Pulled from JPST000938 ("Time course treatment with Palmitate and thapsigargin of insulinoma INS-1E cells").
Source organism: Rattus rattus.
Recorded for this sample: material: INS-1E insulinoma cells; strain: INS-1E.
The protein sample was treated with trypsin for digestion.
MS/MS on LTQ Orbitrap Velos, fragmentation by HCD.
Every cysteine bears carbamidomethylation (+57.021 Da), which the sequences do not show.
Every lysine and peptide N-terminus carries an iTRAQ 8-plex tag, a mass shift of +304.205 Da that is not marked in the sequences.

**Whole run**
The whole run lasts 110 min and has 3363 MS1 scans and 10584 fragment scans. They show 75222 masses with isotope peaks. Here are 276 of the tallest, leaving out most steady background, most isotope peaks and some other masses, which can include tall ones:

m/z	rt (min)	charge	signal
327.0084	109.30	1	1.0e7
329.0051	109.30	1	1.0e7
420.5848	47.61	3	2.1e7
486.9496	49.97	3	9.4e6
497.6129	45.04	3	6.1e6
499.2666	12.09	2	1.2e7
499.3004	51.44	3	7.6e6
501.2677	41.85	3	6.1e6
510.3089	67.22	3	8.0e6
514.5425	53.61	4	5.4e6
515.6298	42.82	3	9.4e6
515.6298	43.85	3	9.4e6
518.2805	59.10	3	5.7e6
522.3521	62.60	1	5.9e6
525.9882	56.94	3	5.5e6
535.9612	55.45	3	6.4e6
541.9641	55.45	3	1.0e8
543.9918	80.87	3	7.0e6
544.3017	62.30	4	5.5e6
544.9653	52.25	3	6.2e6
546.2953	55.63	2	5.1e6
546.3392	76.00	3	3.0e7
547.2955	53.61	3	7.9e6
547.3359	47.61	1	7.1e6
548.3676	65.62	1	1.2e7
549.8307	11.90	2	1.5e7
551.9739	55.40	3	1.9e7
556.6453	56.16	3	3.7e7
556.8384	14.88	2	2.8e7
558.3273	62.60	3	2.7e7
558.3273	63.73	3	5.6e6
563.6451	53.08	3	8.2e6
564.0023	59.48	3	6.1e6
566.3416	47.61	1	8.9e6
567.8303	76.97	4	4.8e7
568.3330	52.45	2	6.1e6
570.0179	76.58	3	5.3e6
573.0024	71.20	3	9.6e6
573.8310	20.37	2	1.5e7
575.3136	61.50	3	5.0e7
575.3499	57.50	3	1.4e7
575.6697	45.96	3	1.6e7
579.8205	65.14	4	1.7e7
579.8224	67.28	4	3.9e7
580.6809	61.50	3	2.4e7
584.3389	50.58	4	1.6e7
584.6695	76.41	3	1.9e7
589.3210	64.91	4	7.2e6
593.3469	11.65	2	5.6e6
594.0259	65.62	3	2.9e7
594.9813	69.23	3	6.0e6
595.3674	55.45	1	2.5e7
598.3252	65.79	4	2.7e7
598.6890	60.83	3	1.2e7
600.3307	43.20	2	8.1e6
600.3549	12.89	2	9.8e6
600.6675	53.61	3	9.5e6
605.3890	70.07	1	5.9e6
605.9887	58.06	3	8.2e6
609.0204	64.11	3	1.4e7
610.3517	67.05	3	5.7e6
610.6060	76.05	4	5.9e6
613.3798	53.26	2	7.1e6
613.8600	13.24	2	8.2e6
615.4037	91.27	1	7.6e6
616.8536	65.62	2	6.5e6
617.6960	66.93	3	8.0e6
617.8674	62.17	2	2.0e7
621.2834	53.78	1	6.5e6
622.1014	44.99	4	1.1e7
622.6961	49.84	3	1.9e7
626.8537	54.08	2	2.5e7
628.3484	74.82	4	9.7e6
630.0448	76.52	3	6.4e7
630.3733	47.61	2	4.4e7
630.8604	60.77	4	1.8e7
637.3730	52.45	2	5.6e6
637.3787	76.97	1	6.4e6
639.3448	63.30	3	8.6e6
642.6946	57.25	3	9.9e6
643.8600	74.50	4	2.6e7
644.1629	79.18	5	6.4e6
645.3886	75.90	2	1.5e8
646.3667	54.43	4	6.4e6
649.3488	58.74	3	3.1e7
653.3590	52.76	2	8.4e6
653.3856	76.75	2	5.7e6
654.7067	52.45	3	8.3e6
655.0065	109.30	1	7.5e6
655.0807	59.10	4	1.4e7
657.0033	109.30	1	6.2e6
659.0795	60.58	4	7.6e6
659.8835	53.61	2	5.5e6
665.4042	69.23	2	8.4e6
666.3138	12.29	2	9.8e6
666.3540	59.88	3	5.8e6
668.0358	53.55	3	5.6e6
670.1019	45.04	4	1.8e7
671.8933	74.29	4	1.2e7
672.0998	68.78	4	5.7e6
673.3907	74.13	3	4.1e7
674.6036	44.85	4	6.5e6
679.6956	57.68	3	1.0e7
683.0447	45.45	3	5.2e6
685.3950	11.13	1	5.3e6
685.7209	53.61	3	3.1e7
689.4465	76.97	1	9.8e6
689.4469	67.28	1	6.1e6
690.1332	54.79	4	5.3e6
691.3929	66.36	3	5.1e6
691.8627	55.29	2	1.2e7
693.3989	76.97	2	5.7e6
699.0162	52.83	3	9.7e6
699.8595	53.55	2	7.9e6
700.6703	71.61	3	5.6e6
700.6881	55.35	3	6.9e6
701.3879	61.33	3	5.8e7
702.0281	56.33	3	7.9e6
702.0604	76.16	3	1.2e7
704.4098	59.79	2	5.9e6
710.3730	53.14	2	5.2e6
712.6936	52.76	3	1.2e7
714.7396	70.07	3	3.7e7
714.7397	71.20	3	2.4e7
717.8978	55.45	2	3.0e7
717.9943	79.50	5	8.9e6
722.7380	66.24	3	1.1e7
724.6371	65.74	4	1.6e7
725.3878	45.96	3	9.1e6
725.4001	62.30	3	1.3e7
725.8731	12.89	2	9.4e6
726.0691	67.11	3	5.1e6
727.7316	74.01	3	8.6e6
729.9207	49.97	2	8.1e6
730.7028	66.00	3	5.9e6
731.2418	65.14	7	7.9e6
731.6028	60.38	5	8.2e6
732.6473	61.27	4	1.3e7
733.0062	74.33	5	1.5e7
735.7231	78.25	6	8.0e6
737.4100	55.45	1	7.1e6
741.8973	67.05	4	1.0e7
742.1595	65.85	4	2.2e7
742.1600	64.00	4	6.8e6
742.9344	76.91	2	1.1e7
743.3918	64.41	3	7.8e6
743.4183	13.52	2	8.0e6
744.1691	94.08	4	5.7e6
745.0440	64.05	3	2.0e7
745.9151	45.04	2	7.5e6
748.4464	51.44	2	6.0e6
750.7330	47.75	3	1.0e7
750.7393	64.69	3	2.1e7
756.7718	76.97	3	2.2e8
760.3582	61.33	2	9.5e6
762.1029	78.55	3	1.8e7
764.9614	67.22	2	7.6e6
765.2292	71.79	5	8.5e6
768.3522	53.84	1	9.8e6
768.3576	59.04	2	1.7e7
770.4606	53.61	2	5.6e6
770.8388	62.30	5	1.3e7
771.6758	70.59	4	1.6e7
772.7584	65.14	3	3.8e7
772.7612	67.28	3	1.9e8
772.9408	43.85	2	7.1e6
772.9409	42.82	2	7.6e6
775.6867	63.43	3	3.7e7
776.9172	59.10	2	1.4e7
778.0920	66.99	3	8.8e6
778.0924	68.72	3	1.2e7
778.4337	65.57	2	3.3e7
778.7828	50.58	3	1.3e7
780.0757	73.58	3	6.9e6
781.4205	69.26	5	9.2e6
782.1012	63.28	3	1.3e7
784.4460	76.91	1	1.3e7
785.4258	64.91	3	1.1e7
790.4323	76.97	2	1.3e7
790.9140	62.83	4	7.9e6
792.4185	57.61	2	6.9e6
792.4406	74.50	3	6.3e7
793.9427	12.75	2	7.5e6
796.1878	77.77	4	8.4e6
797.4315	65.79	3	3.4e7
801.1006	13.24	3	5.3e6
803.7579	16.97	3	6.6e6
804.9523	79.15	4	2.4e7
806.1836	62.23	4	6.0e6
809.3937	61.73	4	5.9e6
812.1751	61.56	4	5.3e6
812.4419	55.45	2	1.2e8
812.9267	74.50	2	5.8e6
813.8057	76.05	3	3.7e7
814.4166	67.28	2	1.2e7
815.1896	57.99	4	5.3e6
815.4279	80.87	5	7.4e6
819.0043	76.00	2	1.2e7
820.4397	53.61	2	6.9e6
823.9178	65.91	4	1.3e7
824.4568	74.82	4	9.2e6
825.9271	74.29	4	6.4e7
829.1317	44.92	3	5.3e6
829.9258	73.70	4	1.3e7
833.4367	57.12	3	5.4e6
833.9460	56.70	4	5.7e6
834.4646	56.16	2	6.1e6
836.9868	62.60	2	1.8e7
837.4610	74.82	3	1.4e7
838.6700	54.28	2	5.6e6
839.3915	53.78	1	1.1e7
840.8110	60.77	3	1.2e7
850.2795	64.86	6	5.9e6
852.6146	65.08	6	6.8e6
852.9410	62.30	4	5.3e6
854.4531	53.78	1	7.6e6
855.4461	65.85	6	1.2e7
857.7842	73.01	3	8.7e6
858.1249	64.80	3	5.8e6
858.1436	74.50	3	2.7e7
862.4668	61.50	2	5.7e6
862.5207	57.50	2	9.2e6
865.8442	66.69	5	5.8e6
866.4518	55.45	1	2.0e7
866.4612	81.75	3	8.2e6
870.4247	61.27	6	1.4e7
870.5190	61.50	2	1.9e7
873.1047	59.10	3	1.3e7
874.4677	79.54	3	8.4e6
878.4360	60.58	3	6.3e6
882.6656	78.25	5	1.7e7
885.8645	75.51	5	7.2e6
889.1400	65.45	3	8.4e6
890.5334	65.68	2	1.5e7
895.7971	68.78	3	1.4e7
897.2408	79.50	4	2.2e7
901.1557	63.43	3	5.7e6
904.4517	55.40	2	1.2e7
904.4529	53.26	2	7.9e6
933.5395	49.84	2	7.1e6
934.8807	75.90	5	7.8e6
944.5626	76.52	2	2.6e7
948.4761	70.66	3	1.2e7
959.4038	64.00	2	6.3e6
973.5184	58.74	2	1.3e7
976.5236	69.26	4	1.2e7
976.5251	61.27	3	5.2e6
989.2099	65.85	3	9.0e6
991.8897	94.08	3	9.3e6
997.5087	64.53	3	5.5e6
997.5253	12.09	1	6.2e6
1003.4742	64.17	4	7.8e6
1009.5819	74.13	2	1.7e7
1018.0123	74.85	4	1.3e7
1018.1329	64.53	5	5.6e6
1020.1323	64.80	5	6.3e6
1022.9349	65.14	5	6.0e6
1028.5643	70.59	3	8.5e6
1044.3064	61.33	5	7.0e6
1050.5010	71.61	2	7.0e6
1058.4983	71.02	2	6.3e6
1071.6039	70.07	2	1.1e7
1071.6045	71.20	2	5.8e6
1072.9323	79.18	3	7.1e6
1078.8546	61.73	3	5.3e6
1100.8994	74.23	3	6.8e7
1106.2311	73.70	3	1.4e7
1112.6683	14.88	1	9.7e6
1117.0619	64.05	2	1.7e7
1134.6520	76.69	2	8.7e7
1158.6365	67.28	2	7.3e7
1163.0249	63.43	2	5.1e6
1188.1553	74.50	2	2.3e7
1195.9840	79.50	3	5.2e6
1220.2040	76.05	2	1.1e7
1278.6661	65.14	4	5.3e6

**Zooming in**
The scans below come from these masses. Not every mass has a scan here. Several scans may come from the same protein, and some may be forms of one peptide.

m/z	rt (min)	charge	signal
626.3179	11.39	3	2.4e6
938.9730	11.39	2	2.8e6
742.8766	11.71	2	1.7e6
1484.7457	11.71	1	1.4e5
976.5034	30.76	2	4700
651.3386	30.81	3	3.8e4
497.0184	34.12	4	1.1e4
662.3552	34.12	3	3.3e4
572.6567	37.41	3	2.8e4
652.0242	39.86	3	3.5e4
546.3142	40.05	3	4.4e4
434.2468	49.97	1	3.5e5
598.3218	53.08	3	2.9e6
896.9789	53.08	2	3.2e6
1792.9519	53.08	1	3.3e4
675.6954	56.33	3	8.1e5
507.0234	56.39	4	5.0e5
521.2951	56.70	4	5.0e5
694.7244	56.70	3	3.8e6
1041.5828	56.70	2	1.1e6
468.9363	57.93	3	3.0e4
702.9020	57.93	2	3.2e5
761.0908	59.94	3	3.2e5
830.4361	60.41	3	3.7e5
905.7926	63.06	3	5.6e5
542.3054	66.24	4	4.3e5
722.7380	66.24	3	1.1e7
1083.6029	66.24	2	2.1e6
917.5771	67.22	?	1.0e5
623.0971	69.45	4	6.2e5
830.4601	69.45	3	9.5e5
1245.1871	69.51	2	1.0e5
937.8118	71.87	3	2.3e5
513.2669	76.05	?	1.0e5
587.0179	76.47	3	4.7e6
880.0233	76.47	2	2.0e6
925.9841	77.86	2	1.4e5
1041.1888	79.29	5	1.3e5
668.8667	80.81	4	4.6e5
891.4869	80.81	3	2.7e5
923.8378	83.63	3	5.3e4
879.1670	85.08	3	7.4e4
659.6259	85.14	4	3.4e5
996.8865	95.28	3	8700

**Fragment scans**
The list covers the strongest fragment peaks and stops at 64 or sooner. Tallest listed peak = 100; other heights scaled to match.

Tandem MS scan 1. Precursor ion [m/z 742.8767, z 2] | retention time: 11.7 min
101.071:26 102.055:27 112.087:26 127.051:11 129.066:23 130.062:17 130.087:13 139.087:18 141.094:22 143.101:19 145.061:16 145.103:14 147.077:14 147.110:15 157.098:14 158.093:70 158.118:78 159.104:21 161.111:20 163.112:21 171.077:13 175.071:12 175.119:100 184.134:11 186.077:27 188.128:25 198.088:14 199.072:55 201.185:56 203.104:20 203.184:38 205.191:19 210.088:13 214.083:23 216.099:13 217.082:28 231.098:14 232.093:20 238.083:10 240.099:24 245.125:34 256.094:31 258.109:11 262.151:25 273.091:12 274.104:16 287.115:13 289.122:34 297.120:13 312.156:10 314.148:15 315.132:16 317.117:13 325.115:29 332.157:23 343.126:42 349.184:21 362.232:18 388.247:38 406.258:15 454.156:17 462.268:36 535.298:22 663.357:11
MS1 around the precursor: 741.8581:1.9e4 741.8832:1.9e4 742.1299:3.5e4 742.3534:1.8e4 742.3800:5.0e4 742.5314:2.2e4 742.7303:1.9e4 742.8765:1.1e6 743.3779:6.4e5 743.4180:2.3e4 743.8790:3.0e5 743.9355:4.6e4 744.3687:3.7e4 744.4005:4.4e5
Peak annotations: 175.12 (y1) | 158.09 (y1-NH3) | 462.27 (y4) | 245.13 (y2-NH3) | 256.09 (internal-GSE-H2O) | 102.06 (immonium E) | 112.09 (immonium R-NH3) | 101.07 (immonium Q) | 262.15 (y2) | 214.08 (internal-SGS-H2O) | 332.16 (y3-NH3) | 535.30 (b2) | 349.18 (y3) | 232.09 (internal-SGS) | 274.10 (internal-GSE) | 406.26 (b1) | 663.36 (b3)
Possible peptides:
  TEQSGSELSSR (prob. 99%)
From: Huntingtin-interacting protein 1-related protein (Hip1r, Q99PW9, Rattus norvegicus)

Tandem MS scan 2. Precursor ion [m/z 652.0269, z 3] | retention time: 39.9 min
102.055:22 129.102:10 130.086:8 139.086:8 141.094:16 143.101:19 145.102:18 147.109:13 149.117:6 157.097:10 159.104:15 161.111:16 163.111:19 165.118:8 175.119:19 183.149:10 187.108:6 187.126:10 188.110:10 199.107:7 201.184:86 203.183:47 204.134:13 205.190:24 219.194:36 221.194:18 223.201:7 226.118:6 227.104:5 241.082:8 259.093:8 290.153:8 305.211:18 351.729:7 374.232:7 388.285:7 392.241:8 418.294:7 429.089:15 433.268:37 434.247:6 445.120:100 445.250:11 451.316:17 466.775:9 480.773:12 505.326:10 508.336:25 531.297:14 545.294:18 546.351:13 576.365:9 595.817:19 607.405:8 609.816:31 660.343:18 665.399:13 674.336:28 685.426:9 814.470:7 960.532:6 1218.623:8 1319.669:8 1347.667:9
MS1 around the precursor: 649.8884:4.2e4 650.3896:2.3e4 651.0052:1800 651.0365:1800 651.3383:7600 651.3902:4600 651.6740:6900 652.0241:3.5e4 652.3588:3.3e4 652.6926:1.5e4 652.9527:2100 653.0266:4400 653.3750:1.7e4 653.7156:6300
Peak annotations: 433.27 (b1) | 609.82 (b7++) | 674.34 (b8++) | 508.34 (y2) | 102.06 (immonium E) | 545.29 (b6++) | 305.21 (whole tag) | 451.32 (y1) | 546.35 (b2) | 480.77 (b5++) | 685.43 (b3-NH3) | 1347.67 (b8) | 607.41 (y3) | 1218.62 (b7) | 1319.67 (a8) | 351.73 (b3++) | 814.47 (b4-NH3) | 960.53 (b5)
Possible peptides:
  QLREEEEEVGK (prob. 99%)
From: Coiled-coil domain containing 12 (Predicted), isoform CRA_a (Ccdc12, A6I3G1, Rattus norvegicus)

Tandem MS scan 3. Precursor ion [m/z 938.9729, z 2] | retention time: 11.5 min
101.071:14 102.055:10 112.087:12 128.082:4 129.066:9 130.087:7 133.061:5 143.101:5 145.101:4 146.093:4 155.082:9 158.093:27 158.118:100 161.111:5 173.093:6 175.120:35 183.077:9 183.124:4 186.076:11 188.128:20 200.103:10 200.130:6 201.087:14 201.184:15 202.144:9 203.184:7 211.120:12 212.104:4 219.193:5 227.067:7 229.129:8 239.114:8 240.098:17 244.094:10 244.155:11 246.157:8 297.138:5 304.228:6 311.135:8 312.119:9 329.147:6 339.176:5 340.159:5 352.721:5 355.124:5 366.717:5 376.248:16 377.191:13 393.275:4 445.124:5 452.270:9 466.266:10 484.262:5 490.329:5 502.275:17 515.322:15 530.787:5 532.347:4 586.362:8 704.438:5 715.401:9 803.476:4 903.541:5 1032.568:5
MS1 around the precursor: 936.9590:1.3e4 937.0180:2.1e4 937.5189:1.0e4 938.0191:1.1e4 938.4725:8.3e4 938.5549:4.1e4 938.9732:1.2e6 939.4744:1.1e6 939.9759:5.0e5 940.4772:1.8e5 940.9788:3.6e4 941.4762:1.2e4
Peak annotations: 175.12 (y1) | 158.09 (y1-NH3) | 502.28 (y4) | 376.25 (b1) | 515.32 (b2-NH3) | 101.07 (immonium Q) | 112.09 (immonium R-NH3) | 102.06 (immonium E) | 715.40 (b4-NH3) | 311.14 (internal-EAQ-H2O) | 586.36 (b3-NH3) | 246.16 (y2) | 229.13 (y2-NH3) | 329.15 (internal-EAQ) | 484.26 (y4-H2O) | 530.79 (b7++) | 803.48 (b5) | 532.35 (b2)
Possible peptides:
  ARAEAQEAEDQQAR (prob. 99%)
From: ProSAAS (Pcsk1n, Q9QXU9, Rattus norvegicus)

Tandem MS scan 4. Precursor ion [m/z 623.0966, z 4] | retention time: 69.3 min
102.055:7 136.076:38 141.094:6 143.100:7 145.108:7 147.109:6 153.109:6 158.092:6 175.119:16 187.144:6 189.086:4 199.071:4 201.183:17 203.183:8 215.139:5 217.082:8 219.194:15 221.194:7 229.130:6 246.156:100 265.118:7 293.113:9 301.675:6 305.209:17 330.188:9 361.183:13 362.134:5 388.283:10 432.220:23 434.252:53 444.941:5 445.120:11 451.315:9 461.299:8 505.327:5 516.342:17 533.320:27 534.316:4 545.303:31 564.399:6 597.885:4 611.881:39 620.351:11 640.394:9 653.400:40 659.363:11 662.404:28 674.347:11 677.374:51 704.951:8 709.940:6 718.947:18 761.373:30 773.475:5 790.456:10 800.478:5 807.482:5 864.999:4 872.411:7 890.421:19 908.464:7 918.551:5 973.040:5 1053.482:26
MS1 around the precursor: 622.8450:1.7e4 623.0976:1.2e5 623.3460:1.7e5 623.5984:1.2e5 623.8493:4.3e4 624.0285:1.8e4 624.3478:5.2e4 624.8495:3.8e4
Peak annotations: 246.16 (y2) | 434.25 (b1) | 677.37 (b4) | 653.40 (b7-H2O++) | 611.88 (b6++) | 136.08 (immonium Y) | 545.30 (y5) | 761.37 (y7) | 662.40 (b7++) | 533.32 (b2) | 1053.48 (y9) | 432.22 (y4) | 890.42 (y8) | 718.95 (b8++) | 305.21 (whole tag) | 175.12 (y1) | 361.18 (y3) | 620.35 (b3) | 659.36 (b4-H2O) | 674.35 (y6) | 790.46 (b5) | 293.11 (internal-YE) | 217.08 (internal-ES) | 265.12 (internal-YE-CO) | 102.06 (immonium E) | 872.41 (y8-H2O) | 229.13 (y2-NH3) | 187.14 (internal-TL-CO) | 709.94 (b8-H2O++) | 158.09 (y1-NH3) | 505.33 (a2) | 215.14 (internal-TL) | 800.48 (b9++) | 973.04 (b12++) | 189.09 (internal-ES-CO) | 199.07 (internal-ES-H2O) | 534.32 (b2 isotope) | 865.00 (b10++)
Possible peptides:
  EVSGIKTLYESELADAR (prob. 99%)
From: Lamin B2 (Lmnb2, A0A8I5ZMS1, Rattus norvegicus)

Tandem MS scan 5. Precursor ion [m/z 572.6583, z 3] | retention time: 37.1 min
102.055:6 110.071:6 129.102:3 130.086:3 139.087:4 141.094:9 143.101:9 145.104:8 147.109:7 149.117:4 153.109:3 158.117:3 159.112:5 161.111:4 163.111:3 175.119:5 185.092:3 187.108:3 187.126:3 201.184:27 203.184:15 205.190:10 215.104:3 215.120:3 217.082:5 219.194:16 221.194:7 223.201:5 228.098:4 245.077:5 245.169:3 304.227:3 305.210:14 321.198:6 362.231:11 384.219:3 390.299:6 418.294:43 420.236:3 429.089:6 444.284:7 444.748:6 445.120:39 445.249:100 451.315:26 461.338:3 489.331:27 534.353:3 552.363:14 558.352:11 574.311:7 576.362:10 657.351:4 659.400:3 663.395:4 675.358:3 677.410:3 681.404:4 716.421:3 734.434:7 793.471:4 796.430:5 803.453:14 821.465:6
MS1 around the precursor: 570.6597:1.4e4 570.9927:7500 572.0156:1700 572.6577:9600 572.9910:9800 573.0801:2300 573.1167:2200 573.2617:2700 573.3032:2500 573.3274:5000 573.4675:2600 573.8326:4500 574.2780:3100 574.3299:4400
Peak annotations: 418.29 (b1) | 489.33 (b2) | 451.32 (y1) | 305.21 (whole tag) | 803.45 (b6-H2O) | 552.36 (y2) | 558.35 (b3-H2O) | 576.36 (b3) | 734.43 (b5) | 102.06 (immonium E) | 390.30 (a1) | 821.47 (b6) | 796.43 (y4) | 793.47 (a6) | 681.40 (y3) | 663.40 (y3-H2O) | 716.42 (b5-H2O) | 677.41 (b4) | 659.40 (b4-H2O) | 461.34 (a2) | 534.35 (y2-H2O)
Possible peptides:
  LASTGSVDETK (prob. 99%)
From: BTB/POZ domain-containing protein 8 (Btbd8, D4A0X3, Rattus norvegicus)

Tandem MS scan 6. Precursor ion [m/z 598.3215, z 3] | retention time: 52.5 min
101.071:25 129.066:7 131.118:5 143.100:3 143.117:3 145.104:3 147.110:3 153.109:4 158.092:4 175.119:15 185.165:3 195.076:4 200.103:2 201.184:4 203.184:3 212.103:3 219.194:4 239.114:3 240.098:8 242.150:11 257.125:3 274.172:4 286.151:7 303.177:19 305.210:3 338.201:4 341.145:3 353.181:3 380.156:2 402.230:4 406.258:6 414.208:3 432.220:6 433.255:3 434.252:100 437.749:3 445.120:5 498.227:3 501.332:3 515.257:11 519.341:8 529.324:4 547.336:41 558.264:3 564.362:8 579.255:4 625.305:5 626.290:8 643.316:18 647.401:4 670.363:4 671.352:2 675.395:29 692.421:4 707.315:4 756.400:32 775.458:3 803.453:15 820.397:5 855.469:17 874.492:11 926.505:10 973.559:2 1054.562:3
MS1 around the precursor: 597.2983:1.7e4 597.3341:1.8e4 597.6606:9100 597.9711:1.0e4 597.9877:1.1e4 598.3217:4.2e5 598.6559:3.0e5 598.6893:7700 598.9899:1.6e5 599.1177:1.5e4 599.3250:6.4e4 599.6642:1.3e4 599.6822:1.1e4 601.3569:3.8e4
Peak annotations: 434.25 (b1) | 547.34 (b2) | 756.40 (y6-CH4SO) | 675.40 (b3) | 101.07 (immonium Q) | 303.18 (y2) | 643.32 (y5-CH4SO) | 855.47 (y7-CH4SO) | 175.12 (y1) | 803.45 (b4) | 242.15 (internal-LQ) | 874.49 (b5) | 515.26 (y4-CH4SO) | 926.51 (y8-CH4SO) | 519.34 (a2) | 286.15 (y2-NH3) | 406.26 (a1) | 432.22 (y3) | 820.40 (y6) | 529.32 (b2-H2O) | 647.40 (a3) | 158.09 (y1-NH3) | 707.32 (y5) | 579.26 (y4) | 1054.56 (y9-CH4SO) | 305.21 (whole tag) | 775.46 (a4) | 414.21 (y3-H2O) | 257.13 (internal-QQ) | 671.35 (y11-H2O++) | 200.10 (internal-QA) | 973.56 (b6)
Possible peptides:
  ELQQAVLQM[Oxidation]EQR (prob. 99%)
From: Nucleobindin-1 (Nucb1, Q63083, Rattus norvegicus)

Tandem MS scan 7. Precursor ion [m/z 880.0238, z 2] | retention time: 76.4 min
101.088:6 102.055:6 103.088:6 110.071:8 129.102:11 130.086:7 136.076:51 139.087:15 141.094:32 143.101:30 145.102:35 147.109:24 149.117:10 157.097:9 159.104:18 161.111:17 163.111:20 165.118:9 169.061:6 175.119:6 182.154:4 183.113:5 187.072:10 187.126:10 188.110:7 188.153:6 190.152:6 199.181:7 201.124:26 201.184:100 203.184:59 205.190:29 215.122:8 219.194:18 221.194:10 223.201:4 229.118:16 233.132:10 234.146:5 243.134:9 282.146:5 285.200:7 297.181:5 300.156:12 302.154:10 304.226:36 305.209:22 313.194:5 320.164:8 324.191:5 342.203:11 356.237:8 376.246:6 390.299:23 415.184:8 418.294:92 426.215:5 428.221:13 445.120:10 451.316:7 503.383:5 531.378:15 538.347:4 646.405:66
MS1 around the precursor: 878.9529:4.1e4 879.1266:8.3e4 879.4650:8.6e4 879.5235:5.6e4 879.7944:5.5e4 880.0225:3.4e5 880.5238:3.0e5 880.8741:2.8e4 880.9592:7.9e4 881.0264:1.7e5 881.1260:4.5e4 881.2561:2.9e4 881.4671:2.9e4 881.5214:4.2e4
Peak annotations: 418.29 (b1) | 646.41 (b3) | 136.08 (immonium Y) | 390.30 (a1) | 305.21 (whole tag) | 531.38 (b2) | 300.16 (internal-IEG) | 342.20 (internal-LDI) | 415.18 (internal-DIEG) | 451.32 (y1) | 102.06 (immonium E) | 282.15 (internal-IEG-H2O) | 503.38 (a2) | 538.35 (y2)
Possible peptides:
  LLDIEGLYSK (prob. 99%)
From: Nucleoporin 205 (Nup205, A0A8I5ZJ67, Rattus norvegicus)

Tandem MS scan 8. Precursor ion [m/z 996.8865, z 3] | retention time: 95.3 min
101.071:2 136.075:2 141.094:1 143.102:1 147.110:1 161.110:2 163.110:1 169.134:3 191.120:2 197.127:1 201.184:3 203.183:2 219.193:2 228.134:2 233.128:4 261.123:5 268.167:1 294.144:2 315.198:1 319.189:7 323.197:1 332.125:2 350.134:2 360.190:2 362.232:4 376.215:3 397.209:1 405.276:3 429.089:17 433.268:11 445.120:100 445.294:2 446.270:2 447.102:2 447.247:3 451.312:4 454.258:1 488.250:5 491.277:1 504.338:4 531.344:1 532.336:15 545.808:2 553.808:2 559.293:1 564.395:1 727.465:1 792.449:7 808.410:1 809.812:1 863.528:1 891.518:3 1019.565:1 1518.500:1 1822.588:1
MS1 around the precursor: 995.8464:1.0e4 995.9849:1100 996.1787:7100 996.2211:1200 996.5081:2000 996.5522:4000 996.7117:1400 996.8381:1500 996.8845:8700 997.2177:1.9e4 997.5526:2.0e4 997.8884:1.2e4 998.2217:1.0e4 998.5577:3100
Peak annotations: no ion series assigned
Possible peptides: unknown

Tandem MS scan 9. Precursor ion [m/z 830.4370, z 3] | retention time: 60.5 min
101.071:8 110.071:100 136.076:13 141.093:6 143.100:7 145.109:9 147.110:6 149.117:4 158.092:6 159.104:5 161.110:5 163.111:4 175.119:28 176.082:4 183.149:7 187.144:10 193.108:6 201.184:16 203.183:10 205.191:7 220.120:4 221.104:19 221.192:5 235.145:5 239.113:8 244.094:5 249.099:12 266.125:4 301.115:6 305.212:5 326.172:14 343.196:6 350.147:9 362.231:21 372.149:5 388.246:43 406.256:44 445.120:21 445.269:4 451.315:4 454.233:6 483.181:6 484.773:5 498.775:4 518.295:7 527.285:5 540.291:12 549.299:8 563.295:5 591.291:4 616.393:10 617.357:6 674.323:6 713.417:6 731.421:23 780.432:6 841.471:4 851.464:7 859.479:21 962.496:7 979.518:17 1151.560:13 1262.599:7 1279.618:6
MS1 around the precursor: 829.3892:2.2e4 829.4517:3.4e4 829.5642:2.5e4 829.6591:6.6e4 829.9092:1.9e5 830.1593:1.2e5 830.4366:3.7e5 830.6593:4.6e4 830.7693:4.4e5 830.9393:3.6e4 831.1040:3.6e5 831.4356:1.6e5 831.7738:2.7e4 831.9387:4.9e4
Peak annotations: 110.07 (immonium H) | 406.26 (b1) | 175.12 (y1) | 731.42 (b4) | 859.48 (b5) | 221.10 (internal-HT-H2O) | 979.52 (y8) | 326.17 (internal-PLD) | 136.08 (immonium Y) | 1151.56 (y10) | 540.29 (b7-H2O++) | 616.39 (b3) | 549.30 (b7++) | 239.11 (internal-HT) | 101.07 (immonium Q) | 851.46 (y7) | 962.50 (y8-NH3) | 518.30 (y4) | 1262.60 (y11-NH3) | 301.12 (internal-QGD) | 343.20 (internal-TLQ) | 1279.62 (y11) | 454.23 (internal-PLDQ) | 780.43 (y6) | 158.09 (y1-NH3) | 617.36 (y5) | 713.42 (b4-H2O) | 305.21 (whole tag) | 372.15 (internal-GDQA) | 244.09 (internal-DQ) | 841.47 (b5-H2O) | 591.29 (internal-PLDQH) | 266.13 (internal-QH) | 498.78 (b6++)
Possible peptides:
  TPLDQHTLQGDQAYVETIR (prob. 99%)
From: SEL1L family member 3 (Sel1l3, D3ZIJ4, Rattus norvegicus)

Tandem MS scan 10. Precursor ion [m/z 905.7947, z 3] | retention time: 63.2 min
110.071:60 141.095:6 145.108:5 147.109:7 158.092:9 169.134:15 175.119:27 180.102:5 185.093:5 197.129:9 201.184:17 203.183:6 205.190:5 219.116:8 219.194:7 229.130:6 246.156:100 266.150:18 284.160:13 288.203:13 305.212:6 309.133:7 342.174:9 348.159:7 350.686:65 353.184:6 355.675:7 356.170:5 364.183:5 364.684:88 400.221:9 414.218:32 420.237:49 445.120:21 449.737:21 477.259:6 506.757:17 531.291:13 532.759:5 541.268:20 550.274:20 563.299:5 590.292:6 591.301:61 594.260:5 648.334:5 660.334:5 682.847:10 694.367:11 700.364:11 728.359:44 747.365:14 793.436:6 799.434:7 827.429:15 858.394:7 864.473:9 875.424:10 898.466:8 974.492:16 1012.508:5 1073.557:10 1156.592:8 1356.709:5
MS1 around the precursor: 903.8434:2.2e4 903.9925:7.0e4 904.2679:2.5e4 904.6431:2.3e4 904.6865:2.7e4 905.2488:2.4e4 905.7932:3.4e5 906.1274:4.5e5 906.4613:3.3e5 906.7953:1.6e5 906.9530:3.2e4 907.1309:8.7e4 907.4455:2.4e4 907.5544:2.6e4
Peak annotations: 246.16 (y2) | 364.68 (b4++) | 591.30 (b3) | 110.07 (immonium H) | 420.24 (b1) | 728.36 (b4) | 414.22 (b5++) | 175.12 (y1) | 449.74 (b6++) | 541.27 (b8-H2O++) | 550.27 (b8++) | 266.15 (y5++) | 506.76 (b7++) | 974.49 (y9) | 169.13 (internal-PV-CO) | 827.43 (b5) | 747.37 (y7) | 284.16 (internal-SPV) | 531.29 (y5) | 700.36 (a4) | 1073.56 (y10) | 875.42 (y8) | 682.85 (b11-H2O++) | 197.13 (internal-PV) | 158.09 (y1-NH3) | 898.47 (b6) | 1156.59 (y11-CH4SO) | 799.43 (a5) | 858.39 (y8-NH3) | 309.13 (internal-GNH) | 355.68 (b4-H2O++) | 348.16 (internal-SIM[Oxidation]) | 305.21 (whole tag) | 229.13 (y2-NH3) | 590.29 (b9-NH3++) | 477.26 (b2) | 660.33 (y6) | 185.09 (internal-SP) | 1356.71 (y13-CH4SO) | 1012.51 (b7) | 356.17 (b4-NH3++) | 648.33 (b10++)
Possible peptides:
  N[Deamidated]GNHVANSPVSIM[Oxidation]VVQSEIGDAR (prob. 98%)
From: Filamin B (Flnb, A0A0G2JXT8, Rattus norvegicus)

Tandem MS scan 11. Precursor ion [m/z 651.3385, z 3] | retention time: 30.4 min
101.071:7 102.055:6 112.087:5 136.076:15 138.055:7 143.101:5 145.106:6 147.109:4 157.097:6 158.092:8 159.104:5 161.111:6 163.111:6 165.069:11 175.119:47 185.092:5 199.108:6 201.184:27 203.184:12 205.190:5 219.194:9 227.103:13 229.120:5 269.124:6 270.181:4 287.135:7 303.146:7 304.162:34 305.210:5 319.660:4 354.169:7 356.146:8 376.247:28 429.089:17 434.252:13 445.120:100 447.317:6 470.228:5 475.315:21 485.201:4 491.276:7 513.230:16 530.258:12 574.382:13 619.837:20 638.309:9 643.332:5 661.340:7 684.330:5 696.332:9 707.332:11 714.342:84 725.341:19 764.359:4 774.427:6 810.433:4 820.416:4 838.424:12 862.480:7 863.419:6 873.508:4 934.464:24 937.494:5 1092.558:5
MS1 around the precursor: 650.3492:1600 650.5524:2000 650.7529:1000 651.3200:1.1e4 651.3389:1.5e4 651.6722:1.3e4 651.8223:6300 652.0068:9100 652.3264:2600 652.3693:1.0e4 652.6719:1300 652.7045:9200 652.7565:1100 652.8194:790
Peak annotations: 714.34 (y6) | 175.12 (y1) | 304.16 (y2) | 376.25 (b1) | 475.32 (b2) | 619.84 (b8++) | 513.23 (y4-NH3) | 136.08 (immonium Y) | 574.38 (b3) | 227.10 (internal-PE) | 530.26 (y4) | 696.33 (y6-H2O) | 158.09 (y1-NH3) | 356.15 (internal-PEE) | 287.14 (y2-NH3) | 102.06 (immonium E) | 199.11 (internal-PE-CO) | 447.32 (a2) | 157.10 (internal-PS-CO) | 112.09 (immonium R-NH3) | 305.21 (whole tag) | 185.09 (internal-PS)
Possible peptides:
  AVVYRETDPSPEER (prob. 99%)
From: Band 4.1-like protein 1 (Epb41l1, Q9WTP0, Rattus norvegicus)

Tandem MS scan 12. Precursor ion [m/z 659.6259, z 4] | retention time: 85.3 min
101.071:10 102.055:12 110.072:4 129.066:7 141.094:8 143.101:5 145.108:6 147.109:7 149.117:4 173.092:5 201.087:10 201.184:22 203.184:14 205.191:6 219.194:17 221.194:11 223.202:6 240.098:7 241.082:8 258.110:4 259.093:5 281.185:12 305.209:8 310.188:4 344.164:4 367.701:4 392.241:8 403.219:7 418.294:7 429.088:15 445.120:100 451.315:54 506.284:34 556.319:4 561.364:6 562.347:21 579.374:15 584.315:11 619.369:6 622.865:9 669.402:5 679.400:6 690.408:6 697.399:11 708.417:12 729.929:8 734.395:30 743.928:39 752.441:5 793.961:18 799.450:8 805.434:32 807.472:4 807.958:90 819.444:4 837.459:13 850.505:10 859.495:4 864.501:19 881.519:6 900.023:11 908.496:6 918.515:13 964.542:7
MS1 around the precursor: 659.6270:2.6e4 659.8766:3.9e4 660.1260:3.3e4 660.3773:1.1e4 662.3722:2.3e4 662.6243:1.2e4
Peak annotations: 807.96 (b12++) | 451.32 (y1) | 743.93 (b11++) | 506.28 (b2) | 805.43 (b5) | 734.40 (b4) | 562.35 (y2-NH3) | 864.50 (b13++) | 579.37 (y2) | 837.46 (y4) | 918.52 (b6) | 102.06 (immonium E) | 708.42 (y3) | 900.02 (b14++) | 101.07 (immonium Q) | 201.09 (internal-AE) | 622.87 (b9++) | 799.45 (b12-NH3++) | 305.21 (whole tag) | 392.24 (b1) | 241.08 (internal-EE-H2O) | 964.54 (b15++) | 240.10 (internal-EQ-H2O) | 908.50 (y5) | 619.37 (b3) | 690.41 (y3-H2O) | 561.36 (y2-H2O) | 679.40 (b10++) | 259.09 (internal-EE) | 173.09 (internal-AE-CO) | 258.11 (internal-EQ) | 819.44 (y4-H2O) | 859.50 (y12++)
Possible peptides:
  SNIDALLGRLEQIAEEQK (prob. 99%)
From: RALY heterogeneous nuclear ribonucleoprotein (Raly, E9PTI6, Rattus norvegicus)

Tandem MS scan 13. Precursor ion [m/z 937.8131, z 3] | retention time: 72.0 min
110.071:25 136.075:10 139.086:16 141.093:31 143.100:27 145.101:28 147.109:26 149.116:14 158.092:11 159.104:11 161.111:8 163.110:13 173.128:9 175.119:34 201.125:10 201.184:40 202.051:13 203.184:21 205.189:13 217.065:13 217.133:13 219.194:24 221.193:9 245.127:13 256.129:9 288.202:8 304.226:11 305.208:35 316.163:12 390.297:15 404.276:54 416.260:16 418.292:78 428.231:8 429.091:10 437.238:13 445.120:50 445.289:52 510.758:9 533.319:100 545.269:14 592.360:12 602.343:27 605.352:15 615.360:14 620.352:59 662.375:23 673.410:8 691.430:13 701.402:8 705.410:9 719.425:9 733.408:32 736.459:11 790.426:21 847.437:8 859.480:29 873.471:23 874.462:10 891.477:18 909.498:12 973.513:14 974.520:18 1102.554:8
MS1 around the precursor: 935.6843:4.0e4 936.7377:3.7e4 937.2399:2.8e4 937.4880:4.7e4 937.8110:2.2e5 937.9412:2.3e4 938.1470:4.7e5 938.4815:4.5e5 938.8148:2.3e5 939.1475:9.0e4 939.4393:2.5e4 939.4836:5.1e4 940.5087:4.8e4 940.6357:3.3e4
Peak annotations: 404.28 (b1) | 305.21 (whole tag) | 175.12 (y1) | 733.41 (b5) | 859.48 (y8) | 662.38 (b4) | 873.47 (b7-H2O) | 790.43 (b6) | 891.48 (b7) | 974.52 (b8-CH4SO) | 416.26 (y4) | 605.35 (b3) | 615.36 (y6) | 973.51 (y9) | 316.16 (internal-PFA) | 158.09 (y1-NH3) | 874.46 (b7-NH3) | 705.41 (a5) | 288.20 (y2) | 1102.55 (y10)
Possible peptides:
  VSNGAGTM[Oxidation]SVSLVADENPFAQGALR (prob. 99%)
From: Gelsolin (GSN, Q3SX14, Bos taurus), a common contaminant

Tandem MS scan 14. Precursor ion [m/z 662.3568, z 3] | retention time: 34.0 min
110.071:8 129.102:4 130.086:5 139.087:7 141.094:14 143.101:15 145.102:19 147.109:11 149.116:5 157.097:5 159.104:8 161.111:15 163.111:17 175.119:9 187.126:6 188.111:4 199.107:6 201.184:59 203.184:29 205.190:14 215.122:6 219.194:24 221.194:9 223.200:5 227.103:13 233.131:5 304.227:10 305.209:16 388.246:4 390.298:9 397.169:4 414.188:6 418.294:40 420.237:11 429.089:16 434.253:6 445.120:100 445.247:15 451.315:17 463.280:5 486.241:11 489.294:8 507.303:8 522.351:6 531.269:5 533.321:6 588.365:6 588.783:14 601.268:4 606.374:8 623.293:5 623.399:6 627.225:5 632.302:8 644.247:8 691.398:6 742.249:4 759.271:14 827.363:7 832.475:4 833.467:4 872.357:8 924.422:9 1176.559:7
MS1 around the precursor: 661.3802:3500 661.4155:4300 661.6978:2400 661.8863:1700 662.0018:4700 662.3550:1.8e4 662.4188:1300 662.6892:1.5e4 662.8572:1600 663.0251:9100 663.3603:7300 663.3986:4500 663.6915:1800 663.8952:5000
Peak annotations: 418.29 (b1) | 451.32 (y1) | 305.21 (whole tag) | 588.78 (b7++) | 390.30 (a1) | 606.37 (y3-NH3) | 632.30 (b8++) | 1176.56 (b7) | 623.40 (y3) | 522.35 (y2) | 623.29 (b8-H2O++) | 531.27 (b6++)
Possible peptides:
  LPCRDDDSVTAK (prob. 99%)
From: ARF GTPase-activating protein GIT2 (Git2, Q66H91, Rattus norvegicus)

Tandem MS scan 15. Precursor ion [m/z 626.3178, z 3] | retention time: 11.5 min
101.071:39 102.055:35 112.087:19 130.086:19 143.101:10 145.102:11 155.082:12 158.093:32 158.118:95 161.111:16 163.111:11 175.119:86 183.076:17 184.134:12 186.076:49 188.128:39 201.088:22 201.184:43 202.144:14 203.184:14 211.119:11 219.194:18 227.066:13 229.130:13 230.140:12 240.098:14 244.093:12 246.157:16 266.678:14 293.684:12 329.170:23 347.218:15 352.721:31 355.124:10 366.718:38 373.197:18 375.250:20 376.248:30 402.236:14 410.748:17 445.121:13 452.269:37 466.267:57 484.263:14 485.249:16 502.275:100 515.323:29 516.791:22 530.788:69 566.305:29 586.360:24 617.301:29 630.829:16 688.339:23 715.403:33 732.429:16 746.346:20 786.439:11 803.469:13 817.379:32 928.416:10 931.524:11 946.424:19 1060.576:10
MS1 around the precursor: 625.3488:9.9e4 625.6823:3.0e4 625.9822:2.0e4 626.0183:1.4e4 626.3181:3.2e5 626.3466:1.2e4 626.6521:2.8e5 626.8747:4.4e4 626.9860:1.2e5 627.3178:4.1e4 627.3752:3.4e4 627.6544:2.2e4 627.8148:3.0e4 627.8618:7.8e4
Same neutral mass as scan 3, in a different charge state and at about the same time. The peaks in common include scan 3's b1, b5, b7++, y1, y2 and y4.
Peak annotations: 502.28 (y4) | 175.12 (y1) | 530.79 (b7++) | 466.27 (b6++) | 101.07 (immonium Q) | 366.72 (b4++) | 102.06 (immonium E) | 715.40 (b4-NH3) | 817.38 (y7) | 158.09 (y1-NH3) | 376.25 (b1) | 515.32 (b2-NH3) | 617.30 (y5) | 566.31 (b8++) | 586.36 (b3-NH3) | 688.34 (b10++) | 201.09 (internal-AE) | 746.35 (y6) | 946.42 (y8) | 112.09 (immonium R-NH3) | 183.08 (internal-AE-H2O) | 246.16 (y2) | 630.83 (b9++) | 485.25 (y4-NH3) | 732.43 (b4) | 484.26 (y4-H2O) | 402.24 (b5++) | 266.68 (b2++) | 803.47 (b5) | 229.13 (y2-NH3) | 244.09 (internal-DQ) | 293.68 (b3-NH3++) | 786.44 (b5-NH3) | 931.52 (b6) | 1060.58 (b7) | 928.42 (y8-H2O)
Possible peptides:
  ARAEAQEAEDQQAR (prob. 99%)
From: ProSAAS (Pcsk1n, Q9QXU9, Rattus norvegicus)

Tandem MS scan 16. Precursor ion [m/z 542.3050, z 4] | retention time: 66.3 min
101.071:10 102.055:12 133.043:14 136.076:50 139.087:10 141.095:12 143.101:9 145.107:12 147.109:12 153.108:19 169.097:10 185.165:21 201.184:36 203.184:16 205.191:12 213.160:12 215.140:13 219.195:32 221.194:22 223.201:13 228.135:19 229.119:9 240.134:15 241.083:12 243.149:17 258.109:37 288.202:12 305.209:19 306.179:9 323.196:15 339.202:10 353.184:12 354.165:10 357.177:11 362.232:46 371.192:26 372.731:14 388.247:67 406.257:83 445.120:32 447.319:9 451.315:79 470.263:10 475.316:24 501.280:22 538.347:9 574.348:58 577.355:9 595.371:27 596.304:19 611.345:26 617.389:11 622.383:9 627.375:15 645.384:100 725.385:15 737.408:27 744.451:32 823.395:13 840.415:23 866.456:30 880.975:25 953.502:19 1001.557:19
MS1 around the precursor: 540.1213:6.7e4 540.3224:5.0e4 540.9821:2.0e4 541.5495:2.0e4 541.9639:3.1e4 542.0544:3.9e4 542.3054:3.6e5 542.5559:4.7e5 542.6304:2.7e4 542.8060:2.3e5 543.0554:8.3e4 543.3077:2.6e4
Peak annotations: 645.38 (b4) | 406.26 (b1) | 451.32 (y1) | 574.35 (b3) | 744.45 (b5) | 611.35 (y2) | 371.19 (internal-QEL) | 880.98 (y13++) | 475.32 (a2) | 840.42 (y4) | 1001.56 (b7) | 596.30 (internal-PAAVQE) | 305.21 (whole tag) | 953.50 (y5) | 627.38 (b4-H2O) | 725.39 (y3) | 240.13 (internal-PAA) | 133.04 (immonium C(cam)) | 823.40 (y4-NH3) | 102.06 (immonium E) | 353.18 (internal-QEL-H2O) | 617.39 (a4) | 357.18 (internal-VQE) | 470.26 (internal-VQEL) | 101.07 (immonium Q) | 339.20 (internal-PAAV) | 306.18 (y2++)
Possible peptides:
  TPAAVQELVLDNCK (prob. 99%)
From: Acidic leucine-rich nuclear phosphoprotein 32 family member B (Anp32b, Q9EST6, Rattus norvegicus)

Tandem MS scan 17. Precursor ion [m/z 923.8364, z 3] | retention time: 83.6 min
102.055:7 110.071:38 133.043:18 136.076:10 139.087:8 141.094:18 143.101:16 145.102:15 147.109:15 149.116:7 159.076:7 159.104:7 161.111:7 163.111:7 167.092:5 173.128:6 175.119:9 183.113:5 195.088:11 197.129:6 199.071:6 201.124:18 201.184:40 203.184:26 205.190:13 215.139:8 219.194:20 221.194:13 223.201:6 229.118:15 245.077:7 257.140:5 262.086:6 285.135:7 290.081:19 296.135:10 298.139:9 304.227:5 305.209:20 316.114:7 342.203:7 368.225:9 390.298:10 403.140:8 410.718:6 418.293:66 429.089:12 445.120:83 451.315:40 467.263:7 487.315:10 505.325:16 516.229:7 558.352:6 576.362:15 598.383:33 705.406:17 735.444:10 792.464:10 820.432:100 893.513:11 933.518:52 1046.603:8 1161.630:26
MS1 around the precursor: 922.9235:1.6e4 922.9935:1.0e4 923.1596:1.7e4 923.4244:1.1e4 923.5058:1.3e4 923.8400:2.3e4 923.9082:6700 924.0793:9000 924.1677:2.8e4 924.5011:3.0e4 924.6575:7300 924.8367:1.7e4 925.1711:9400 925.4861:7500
Peak annotations: 820.43 (b5) | 418.29 (b1) | 933.52 (b6) | 451.32 (y1) | 110.07 (immonium H) | 598.38 (y2) | 1161.63 (b8) | 305.21 (whole tag) | 290.08 (internal-CE) | 133.04 (immonium C(cam)) | 201.12 (internal-TV) | 705.41 (b4) | 505.33 (b2) | 229.12 (internal-DL) | 576.36 (b3) | 195.09 (internal-GH) | 893.51 (y5) | 390.30 (a1) | 296.14 (internal-TGH) | 487.32 (b2-H2O) | 735.44 (y3) | 792.46 (y4) | 368.23 (y3++) | 1046.60 (b7) | 403.14 (internal-SAED) | 215.14 (internal-LT) | 245.08 (internal-ED) | 102.06 (immonium E) | 316.11 (internal-AED) | 342.20 (internal-DLI) | 285.14 (internal-HF) | 159.08 (internal-SA) | 173.13 (internal-TV-CO) | 558.35 (b3-H2O) | 197.13 (internal-LT-H2O) | 262.09 (internal-CE-CO) | 167.09 (internal-GH-CO) | 183.11 (internal-TV-H2O) | 257.14 (internal-HF-CO)
Possible peptides:
  ISAEDLIDLCELTVTGHFK (prob. 99%)
From: TBC1 domain containing kinase (Tbck, A0ABK0M685, Rattus norvegicus)

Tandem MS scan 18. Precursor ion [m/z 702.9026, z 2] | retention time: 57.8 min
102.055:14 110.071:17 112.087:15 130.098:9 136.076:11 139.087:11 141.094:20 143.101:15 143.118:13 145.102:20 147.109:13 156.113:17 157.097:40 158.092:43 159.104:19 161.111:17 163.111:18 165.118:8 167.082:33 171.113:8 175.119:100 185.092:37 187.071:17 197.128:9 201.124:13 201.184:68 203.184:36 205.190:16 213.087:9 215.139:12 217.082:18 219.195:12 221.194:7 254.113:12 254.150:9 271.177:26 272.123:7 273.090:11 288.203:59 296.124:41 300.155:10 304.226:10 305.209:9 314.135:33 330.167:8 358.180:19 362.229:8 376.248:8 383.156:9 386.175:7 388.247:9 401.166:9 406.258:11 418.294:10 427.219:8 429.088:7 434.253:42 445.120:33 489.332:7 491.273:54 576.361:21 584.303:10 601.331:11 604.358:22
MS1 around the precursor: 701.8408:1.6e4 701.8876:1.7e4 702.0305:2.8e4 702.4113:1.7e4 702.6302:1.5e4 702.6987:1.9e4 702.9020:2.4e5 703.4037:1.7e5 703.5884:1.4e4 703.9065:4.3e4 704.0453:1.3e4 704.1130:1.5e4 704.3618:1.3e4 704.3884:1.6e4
Peak annotations: 175.12 (y1) | 288.20 (y2) | 491.27 (b2) | 158.09 (y1-NH3) | 434.25 (b1) | 296.12 (internal-PSE-H2O) | 314.14 (internal-PSE) | 271.18 (y2-NH3) | 604.36 (b3) | 576.36 (a3) | 112.09 (immonium R-NH3) | 102.06 (immonium E) | 254.11 (internal-SPS-H2O) | 406.26 (a1) | 601.33 (y5) | 584.30 (y5-NH3) | 401.17 (internal-SPSE) | 305.21 (whole tag) | 330.17 (internal-SEL) | 427.22 (internal-PSEL) | 272.12 (internal-SPS)
Possible peptides:
  EGILSPSELR (prob. 99%)
From: Rho guanine nucleotide exchange factor 12 (Arhgef12, Q5BMA6, Rattus norvegicus)

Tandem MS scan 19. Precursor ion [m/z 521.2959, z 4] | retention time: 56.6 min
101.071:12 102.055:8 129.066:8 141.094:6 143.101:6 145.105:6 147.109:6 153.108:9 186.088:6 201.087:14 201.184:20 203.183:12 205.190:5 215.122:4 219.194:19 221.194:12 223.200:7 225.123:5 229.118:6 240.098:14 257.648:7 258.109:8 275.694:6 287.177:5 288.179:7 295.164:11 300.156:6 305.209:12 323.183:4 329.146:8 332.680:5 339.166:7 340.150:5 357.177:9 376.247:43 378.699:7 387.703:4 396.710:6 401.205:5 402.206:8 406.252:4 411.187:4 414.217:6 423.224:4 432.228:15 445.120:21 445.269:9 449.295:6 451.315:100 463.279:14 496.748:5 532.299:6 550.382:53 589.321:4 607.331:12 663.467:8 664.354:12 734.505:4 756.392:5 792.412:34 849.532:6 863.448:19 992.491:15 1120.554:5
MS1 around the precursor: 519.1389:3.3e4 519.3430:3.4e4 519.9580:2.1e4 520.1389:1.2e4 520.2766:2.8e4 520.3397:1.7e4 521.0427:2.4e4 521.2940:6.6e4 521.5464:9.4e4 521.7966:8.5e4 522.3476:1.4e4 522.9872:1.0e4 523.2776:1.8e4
Peak annotations: 451.32 (y1) | 550.38 (y2) | 376.25 (b1) | 792.41 (b6) | 863.45 (b7) | 992.49 (b8) | 240.10 (internal-EQ-H2O) | 201.09 (internal-AE) | 463.28 (b2) | 664.35 (b5) | 101.07 (immonium Q) | 305.21 (whole tag) | 607.33 (b4) | 357.18 (internal-QLD) | 445.27 (b2-H2O) | 329.15 (internal-QAE) | 663.47 (y3) | 102.06 (immonium E) | 258.11 (internal-EQ) | 532.30 (b3-H2O) | 229.12 (internal-LD) | 300.16 (internal-LDA) | 849.53 (y5) | 275.69 (y2++) | 186.09 (internal-GQ) | 1120.55 (b9) | 734.51 (y4) | 589.32 (b4-H2O)
Possible peptides:
  ASSGGQAEQLDALVK (prob. 99%)
From: Glutaredoxin-related protein 5, mitochondrial (Glrx5, D4ADD7, Rattus norvegicus)

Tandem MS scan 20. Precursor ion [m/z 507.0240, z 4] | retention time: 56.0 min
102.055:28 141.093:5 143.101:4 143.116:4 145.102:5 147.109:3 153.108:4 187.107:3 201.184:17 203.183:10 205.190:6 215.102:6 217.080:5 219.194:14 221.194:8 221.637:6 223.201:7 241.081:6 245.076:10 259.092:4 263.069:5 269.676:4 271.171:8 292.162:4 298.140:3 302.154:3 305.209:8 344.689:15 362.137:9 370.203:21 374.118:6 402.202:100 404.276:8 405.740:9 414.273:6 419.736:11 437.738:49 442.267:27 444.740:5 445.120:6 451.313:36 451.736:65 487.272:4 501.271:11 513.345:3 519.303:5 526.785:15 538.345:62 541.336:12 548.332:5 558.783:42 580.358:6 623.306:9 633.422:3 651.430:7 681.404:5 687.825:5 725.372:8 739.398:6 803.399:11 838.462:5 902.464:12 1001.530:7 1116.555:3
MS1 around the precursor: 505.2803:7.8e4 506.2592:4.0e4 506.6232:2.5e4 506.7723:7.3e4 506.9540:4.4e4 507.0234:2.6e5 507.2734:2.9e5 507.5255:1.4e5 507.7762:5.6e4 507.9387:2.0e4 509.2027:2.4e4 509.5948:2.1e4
Peak annotations: 402.20 (b4++) | 451.74 (b5++) | 538.35 (y2) | 558.78 (b7++) | 451.31 (y1) | 102.06 (immonium E) | 442.27 (b1) | 344.69 (b3++) | 541.34 (b2) | 902.46 (b5) | 501.27 (b6++) | 803.40 (b4) | 245.08 (internal-DE) | 362.14 (internal-VM[Oxidation]D) | 623.31 (b8++) | 271.17 (b2++) | 305.21 (whole tag) | 651.43 (y3) | 1001.53 (b6) | 414.27 (a1) | 215.10 (internal-DV) | 739.40 (b4-CH4SO) | 221.64 (b1++) | 241.08 (internal-EE-H2O) | 374.12 (internal-DEE) | 687.83 (b9++) | 217.08 (internal-DE-CO) | 838.46 (b5-CH4SO) | 263.07 (internal-M[Oxidation]D) | 269.68 (y2++) | 259.09 (internal-EE) | 1116.56 (b7) | 633.42 (y3-H2O) | 513.35 (a2) | 187.11 (internal-DV-CO)
Possible peptides:
  HVM[Oxidation]DVVDEELSK (prob. 99%)
From: Lon protease homolog, mitochondrial (Lonp1, Q924S5, Rattus norvegicus)

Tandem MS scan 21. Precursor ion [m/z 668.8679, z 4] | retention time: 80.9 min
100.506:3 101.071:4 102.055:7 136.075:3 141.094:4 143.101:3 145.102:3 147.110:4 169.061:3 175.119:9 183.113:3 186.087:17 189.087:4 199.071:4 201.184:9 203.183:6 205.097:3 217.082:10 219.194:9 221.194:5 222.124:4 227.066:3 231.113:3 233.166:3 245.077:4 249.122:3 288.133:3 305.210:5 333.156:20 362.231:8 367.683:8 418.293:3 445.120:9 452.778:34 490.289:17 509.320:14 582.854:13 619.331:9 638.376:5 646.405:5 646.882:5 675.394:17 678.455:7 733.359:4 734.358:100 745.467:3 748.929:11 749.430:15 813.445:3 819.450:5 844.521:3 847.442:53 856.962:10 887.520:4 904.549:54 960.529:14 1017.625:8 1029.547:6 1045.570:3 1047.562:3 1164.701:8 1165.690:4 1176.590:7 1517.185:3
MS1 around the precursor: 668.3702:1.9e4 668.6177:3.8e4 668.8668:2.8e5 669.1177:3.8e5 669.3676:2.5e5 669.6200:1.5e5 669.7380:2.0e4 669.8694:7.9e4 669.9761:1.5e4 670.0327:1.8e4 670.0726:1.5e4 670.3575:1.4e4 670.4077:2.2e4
Peak annotations: 734.36 (b4) | 904.55 (y5) | 847.44 (b5) | 452.78 (y5++) | 333.16 (internal-FGQ) | 675.39 (y9++) | 490.29 (b2) | 186.09 (internal-GQ) | 749.43 (y10++ isotope) | 509.32 (y6++) | 960.53 (b6) | 582.85 (y7++) | 748.93 (y10++) | 217.08 (internal-SE) | 856.96 (y12++) | 619.33 (b3) | 175.12 (y1) | 1017.63 (y6) | 362.23 (b1) | 1164.70 (y7) | 102.06 (immonium E) | 678.46 (y3) | 1176.59 (b8) | 1029.55 (b7-H2O) | 305.21 (whole tag) | 819.45 (a5) | 638.38 (y8-NH3++) | 646.88 (y8++) | 887.52 (y5-NH3) | 189.09 (internal-SE-CO) | 245.08 (internal-ED) | 101.07 (immonium Q) | 1165.69 (y7 isotope) | 199.07 (internal-SE-H2O) | 205.10 (internal-FG) | 227.07 (internal-ED-H2O) | 813.45 (y11++) | 1047.56 (b7)
Possible peptides:
  GQEDLLSEFGQFLPEAKR (prob. 99%)
From: SIN3 transcription regulator family member B (Sin3b, A0ABK0LBX2, Rattus norvegicus)

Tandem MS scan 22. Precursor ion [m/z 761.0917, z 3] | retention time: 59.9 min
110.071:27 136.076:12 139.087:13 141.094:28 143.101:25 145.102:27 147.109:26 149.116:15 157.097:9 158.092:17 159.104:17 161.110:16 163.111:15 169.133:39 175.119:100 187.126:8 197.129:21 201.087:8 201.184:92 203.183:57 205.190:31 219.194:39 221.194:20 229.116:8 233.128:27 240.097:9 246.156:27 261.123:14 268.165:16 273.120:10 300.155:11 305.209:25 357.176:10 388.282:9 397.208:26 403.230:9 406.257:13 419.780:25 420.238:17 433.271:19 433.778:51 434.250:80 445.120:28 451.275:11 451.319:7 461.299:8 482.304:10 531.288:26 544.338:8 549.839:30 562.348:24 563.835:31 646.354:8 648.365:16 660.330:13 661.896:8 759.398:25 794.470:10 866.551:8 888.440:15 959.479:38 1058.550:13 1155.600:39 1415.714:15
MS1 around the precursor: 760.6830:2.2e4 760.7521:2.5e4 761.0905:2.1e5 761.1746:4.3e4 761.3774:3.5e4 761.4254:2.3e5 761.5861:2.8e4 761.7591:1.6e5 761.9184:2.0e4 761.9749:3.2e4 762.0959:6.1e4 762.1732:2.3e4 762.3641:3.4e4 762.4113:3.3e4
Peak annotations: 175.12 (y1) | 434.25 (b1) | 433.78 (b2++) | 1155.60 (y10) | 959.48 (y8) | 563.84 (b4++) | 397.21 (internal-PVAE) | 531.29 (y4) | 759.40 (y6) | 305.21 (whole tag) | 158.09 (y1-NH3) | 268.17 (internal-PVA) | 1415.71 (y12) | 888.44 (y7) | 406.26 (a1) | 1058.55 (y9) | 660.33 (y5) | 136.08 (immonium Y) | 300.16 (internal-VAE) | 482.30 (b3++) | 273.12 (y2-NH3) | 357.18 (internal-VEQ) | 403.23 (y3) | 661.90 (b6++) | 866.55 (b2)
Possible peptides:
  EKPYPVAEVEQLDR (prob. 99%)
From: Lon protease homolog 2, peroxisomal (Lonp2, Q3MIB4, Rattus norvegicus)

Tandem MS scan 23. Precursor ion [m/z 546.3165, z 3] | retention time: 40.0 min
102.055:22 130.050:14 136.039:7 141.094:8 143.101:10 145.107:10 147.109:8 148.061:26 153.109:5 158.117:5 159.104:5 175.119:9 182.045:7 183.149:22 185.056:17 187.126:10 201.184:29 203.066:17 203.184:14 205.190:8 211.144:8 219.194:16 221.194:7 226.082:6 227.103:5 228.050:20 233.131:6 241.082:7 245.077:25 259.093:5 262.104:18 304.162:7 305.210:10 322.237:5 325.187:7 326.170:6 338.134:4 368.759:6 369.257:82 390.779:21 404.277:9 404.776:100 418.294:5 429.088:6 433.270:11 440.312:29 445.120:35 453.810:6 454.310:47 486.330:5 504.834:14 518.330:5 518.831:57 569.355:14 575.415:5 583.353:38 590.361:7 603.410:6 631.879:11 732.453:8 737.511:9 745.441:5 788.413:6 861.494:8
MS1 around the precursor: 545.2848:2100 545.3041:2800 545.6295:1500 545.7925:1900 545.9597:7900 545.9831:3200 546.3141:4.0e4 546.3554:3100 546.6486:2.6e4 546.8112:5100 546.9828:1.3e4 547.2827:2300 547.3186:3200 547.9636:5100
Peak annotations: 404.78 (b2++) | 369.26 (b1++) | 518.83 (b4++) | 454.31 (b3++) | 583.35 (b5++) | 148.06 (y1) | 245.08 (y2-NH3) | 102.06 (immonium E) | 183.15 (internal-PL-CO) | 262.10 (y2) | 130.05 (y1-H2O) | 631.88 (b6++) | 305.21 (whole tag) | 737.51 (b1) | 211.14 (internal-PL) | 325.19 (internal-PLN) | 241.08 (internal-EE-H2O) | 227.10 (internal-EP) | 259.09 (internal-EE) | 745.44 (b8++)
Possible peptides:
  KAVEEPLNE (prob. 99%)
From: Leukocyte surface antigen CD47 (Cd47, A0A8L2R5X3, Rattus norvegicus)

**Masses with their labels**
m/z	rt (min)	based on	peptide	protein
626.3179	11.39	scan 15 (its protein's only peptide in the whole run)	ARAEAQEAEDQQAR	Pcsk1n (rests on one peptide)
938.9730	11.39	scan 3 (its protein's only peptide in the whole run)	ARAEAQEAEDQQAR	Pcsk1n (rests on one peptide)
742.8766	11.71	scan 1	TEQSGSELSSR	Hip1r
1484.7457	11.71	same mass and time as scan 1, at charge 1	TEQSGSELSSR	Hip1r
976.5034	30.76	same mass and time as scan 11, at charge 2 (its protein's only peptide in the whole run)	AVVYRETDPSPEER	Epb41l1 (rests on one peptide)
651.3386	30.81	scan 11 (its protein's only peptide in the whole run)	AVVYRETDPSPEER	Epb41l1 (rests on one peptide)
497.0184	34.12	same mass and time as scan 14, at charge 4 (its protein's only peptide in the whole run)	LPCRDDDSVTAK	Git2 (rests on one peptide)
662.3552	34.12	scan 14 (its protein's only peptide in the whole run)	LPCRDDDSVTAK	Git2 (rests on one peptide)
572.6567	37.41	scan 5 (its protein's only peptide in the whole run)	LASTGSVDETK	Btbd8 (rests on one peptide)
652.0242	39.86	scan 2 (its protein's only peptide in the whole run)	QLREEEEEVGK	Ccdc12 (rests on one peptide)
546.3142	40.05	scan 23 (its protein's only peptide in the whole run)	KAVEEPLNE	Cd47 (rests on one peptide)
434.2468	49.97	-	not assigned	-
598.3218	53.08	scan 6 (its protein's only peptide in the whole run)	ELQQAVLQM[Oxidation]EQR	Nucb1 (rests on one peptide)
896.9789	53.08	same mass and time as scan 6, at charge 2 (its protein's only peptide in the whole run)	ELQQAVLQM[Oxidation]EQR	Nucb1 (rests on one peptide)
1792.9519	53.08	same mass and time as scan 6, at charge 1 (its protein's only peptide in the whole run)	ELQQAVLQM[Oxidation]EQR	Nucb1 (rests on one peptide)
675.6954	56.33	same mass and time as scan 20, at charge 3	HVM[Oxidation]DVVDEELSK	Lonp1
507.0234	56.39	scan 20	HVM[Oxidation]DVVDEELSK	Lonp1
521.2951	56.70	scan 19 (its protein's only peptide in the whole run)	ASSGGQAEQLDALVK	Glrx5 (rests on one peptide)
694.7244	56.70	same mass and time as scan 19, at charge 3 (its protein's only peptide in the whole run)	ASSGGQAEQLDALVK	Glrx5 (rests on one peptide)
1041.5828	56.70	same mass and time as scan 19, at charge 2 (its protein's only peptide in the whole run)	ASSGGQAEQLDALVK	Glrx5 (rests on one peptide)
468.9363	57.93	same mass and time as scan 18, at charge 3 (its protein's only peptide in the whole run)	EGILSPSELR	Arhgef12 (rests on one peptide)
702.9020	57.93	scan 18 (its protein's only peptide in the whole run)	EGILSPSELR	Arhgef12 (rests on one peptide)
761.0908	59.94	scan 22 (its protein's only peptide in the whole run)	EKPYPVAEVEQLDR	Lonp2 (rests on one peptide)
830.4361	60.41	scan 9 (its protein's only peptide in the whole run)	TPLDQHTLQGDQAYVETIR	Sel1l3 (rests on one peptide)
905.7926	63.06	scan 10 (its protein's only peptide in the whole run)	N[Deamidated]GNHVANSPVSIM[Oxidation]VVQSEIGDAR	Flnb (rests on one peptide)
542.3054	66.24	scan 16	TPAAVQELVLDNCK	Anp32b
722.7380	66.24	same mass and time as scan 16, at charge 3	TPAAVQELVLDNCK	Anp32b
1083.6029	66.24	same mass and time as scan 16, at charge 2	TPAAVQELVLDNCK	Anp32b
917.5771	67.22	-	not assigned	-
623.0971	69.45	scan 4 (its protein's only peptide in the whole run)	EVSGIKTLYESELADAR	Lmnb2 (rests on one peptide)
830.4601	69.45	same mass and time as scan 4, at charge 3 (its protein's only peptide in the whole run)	EVSGIKTLYESELADAR	Lmnb2 (rests on one peptide)
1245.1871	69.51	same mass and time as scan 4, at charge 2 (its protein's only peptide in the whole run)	EVSGIKTLYESELADAR	Lmnb2 (rests on one peptide)
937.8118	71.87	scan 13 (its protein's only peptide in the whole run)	VSNGAGTM[Oxidation]SVSLVADENPFAQGALR	GSN of Bos taurus, a contaminant (rests on one peptide)
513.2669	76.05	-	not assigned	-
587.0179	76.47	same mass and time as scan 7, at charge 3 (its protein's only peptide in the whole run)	LLDIEGLYSK	Nup205 (rests on one peptide)
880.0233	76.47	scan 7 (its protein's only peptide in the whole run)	LLDIEGLYSK	Nup205 (rests on one peptide)
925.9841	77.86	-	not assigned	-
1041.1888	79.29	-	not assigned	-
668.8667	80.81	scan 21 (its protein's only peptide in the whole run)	GQEDLLSEFGQFLPEAKR	Sin3b (rests on one peptide)
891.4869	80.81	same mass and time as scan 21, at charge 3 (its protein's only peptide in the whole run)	GQEDLLSEFGQFLPEAKR	Sin3b (rests on one peptide)
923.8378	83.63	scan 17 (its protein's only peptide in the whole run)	ISAEDLIDLCELTVTGHFK	Tbck (rests on one peptide)
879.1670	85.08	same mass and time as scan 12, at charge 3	SNIDALLGRLEQIAEEQK	Raly
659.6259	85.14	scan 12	SNIDALLGRLEQIAEEQK	Raly
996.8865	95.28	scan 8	not assigned	-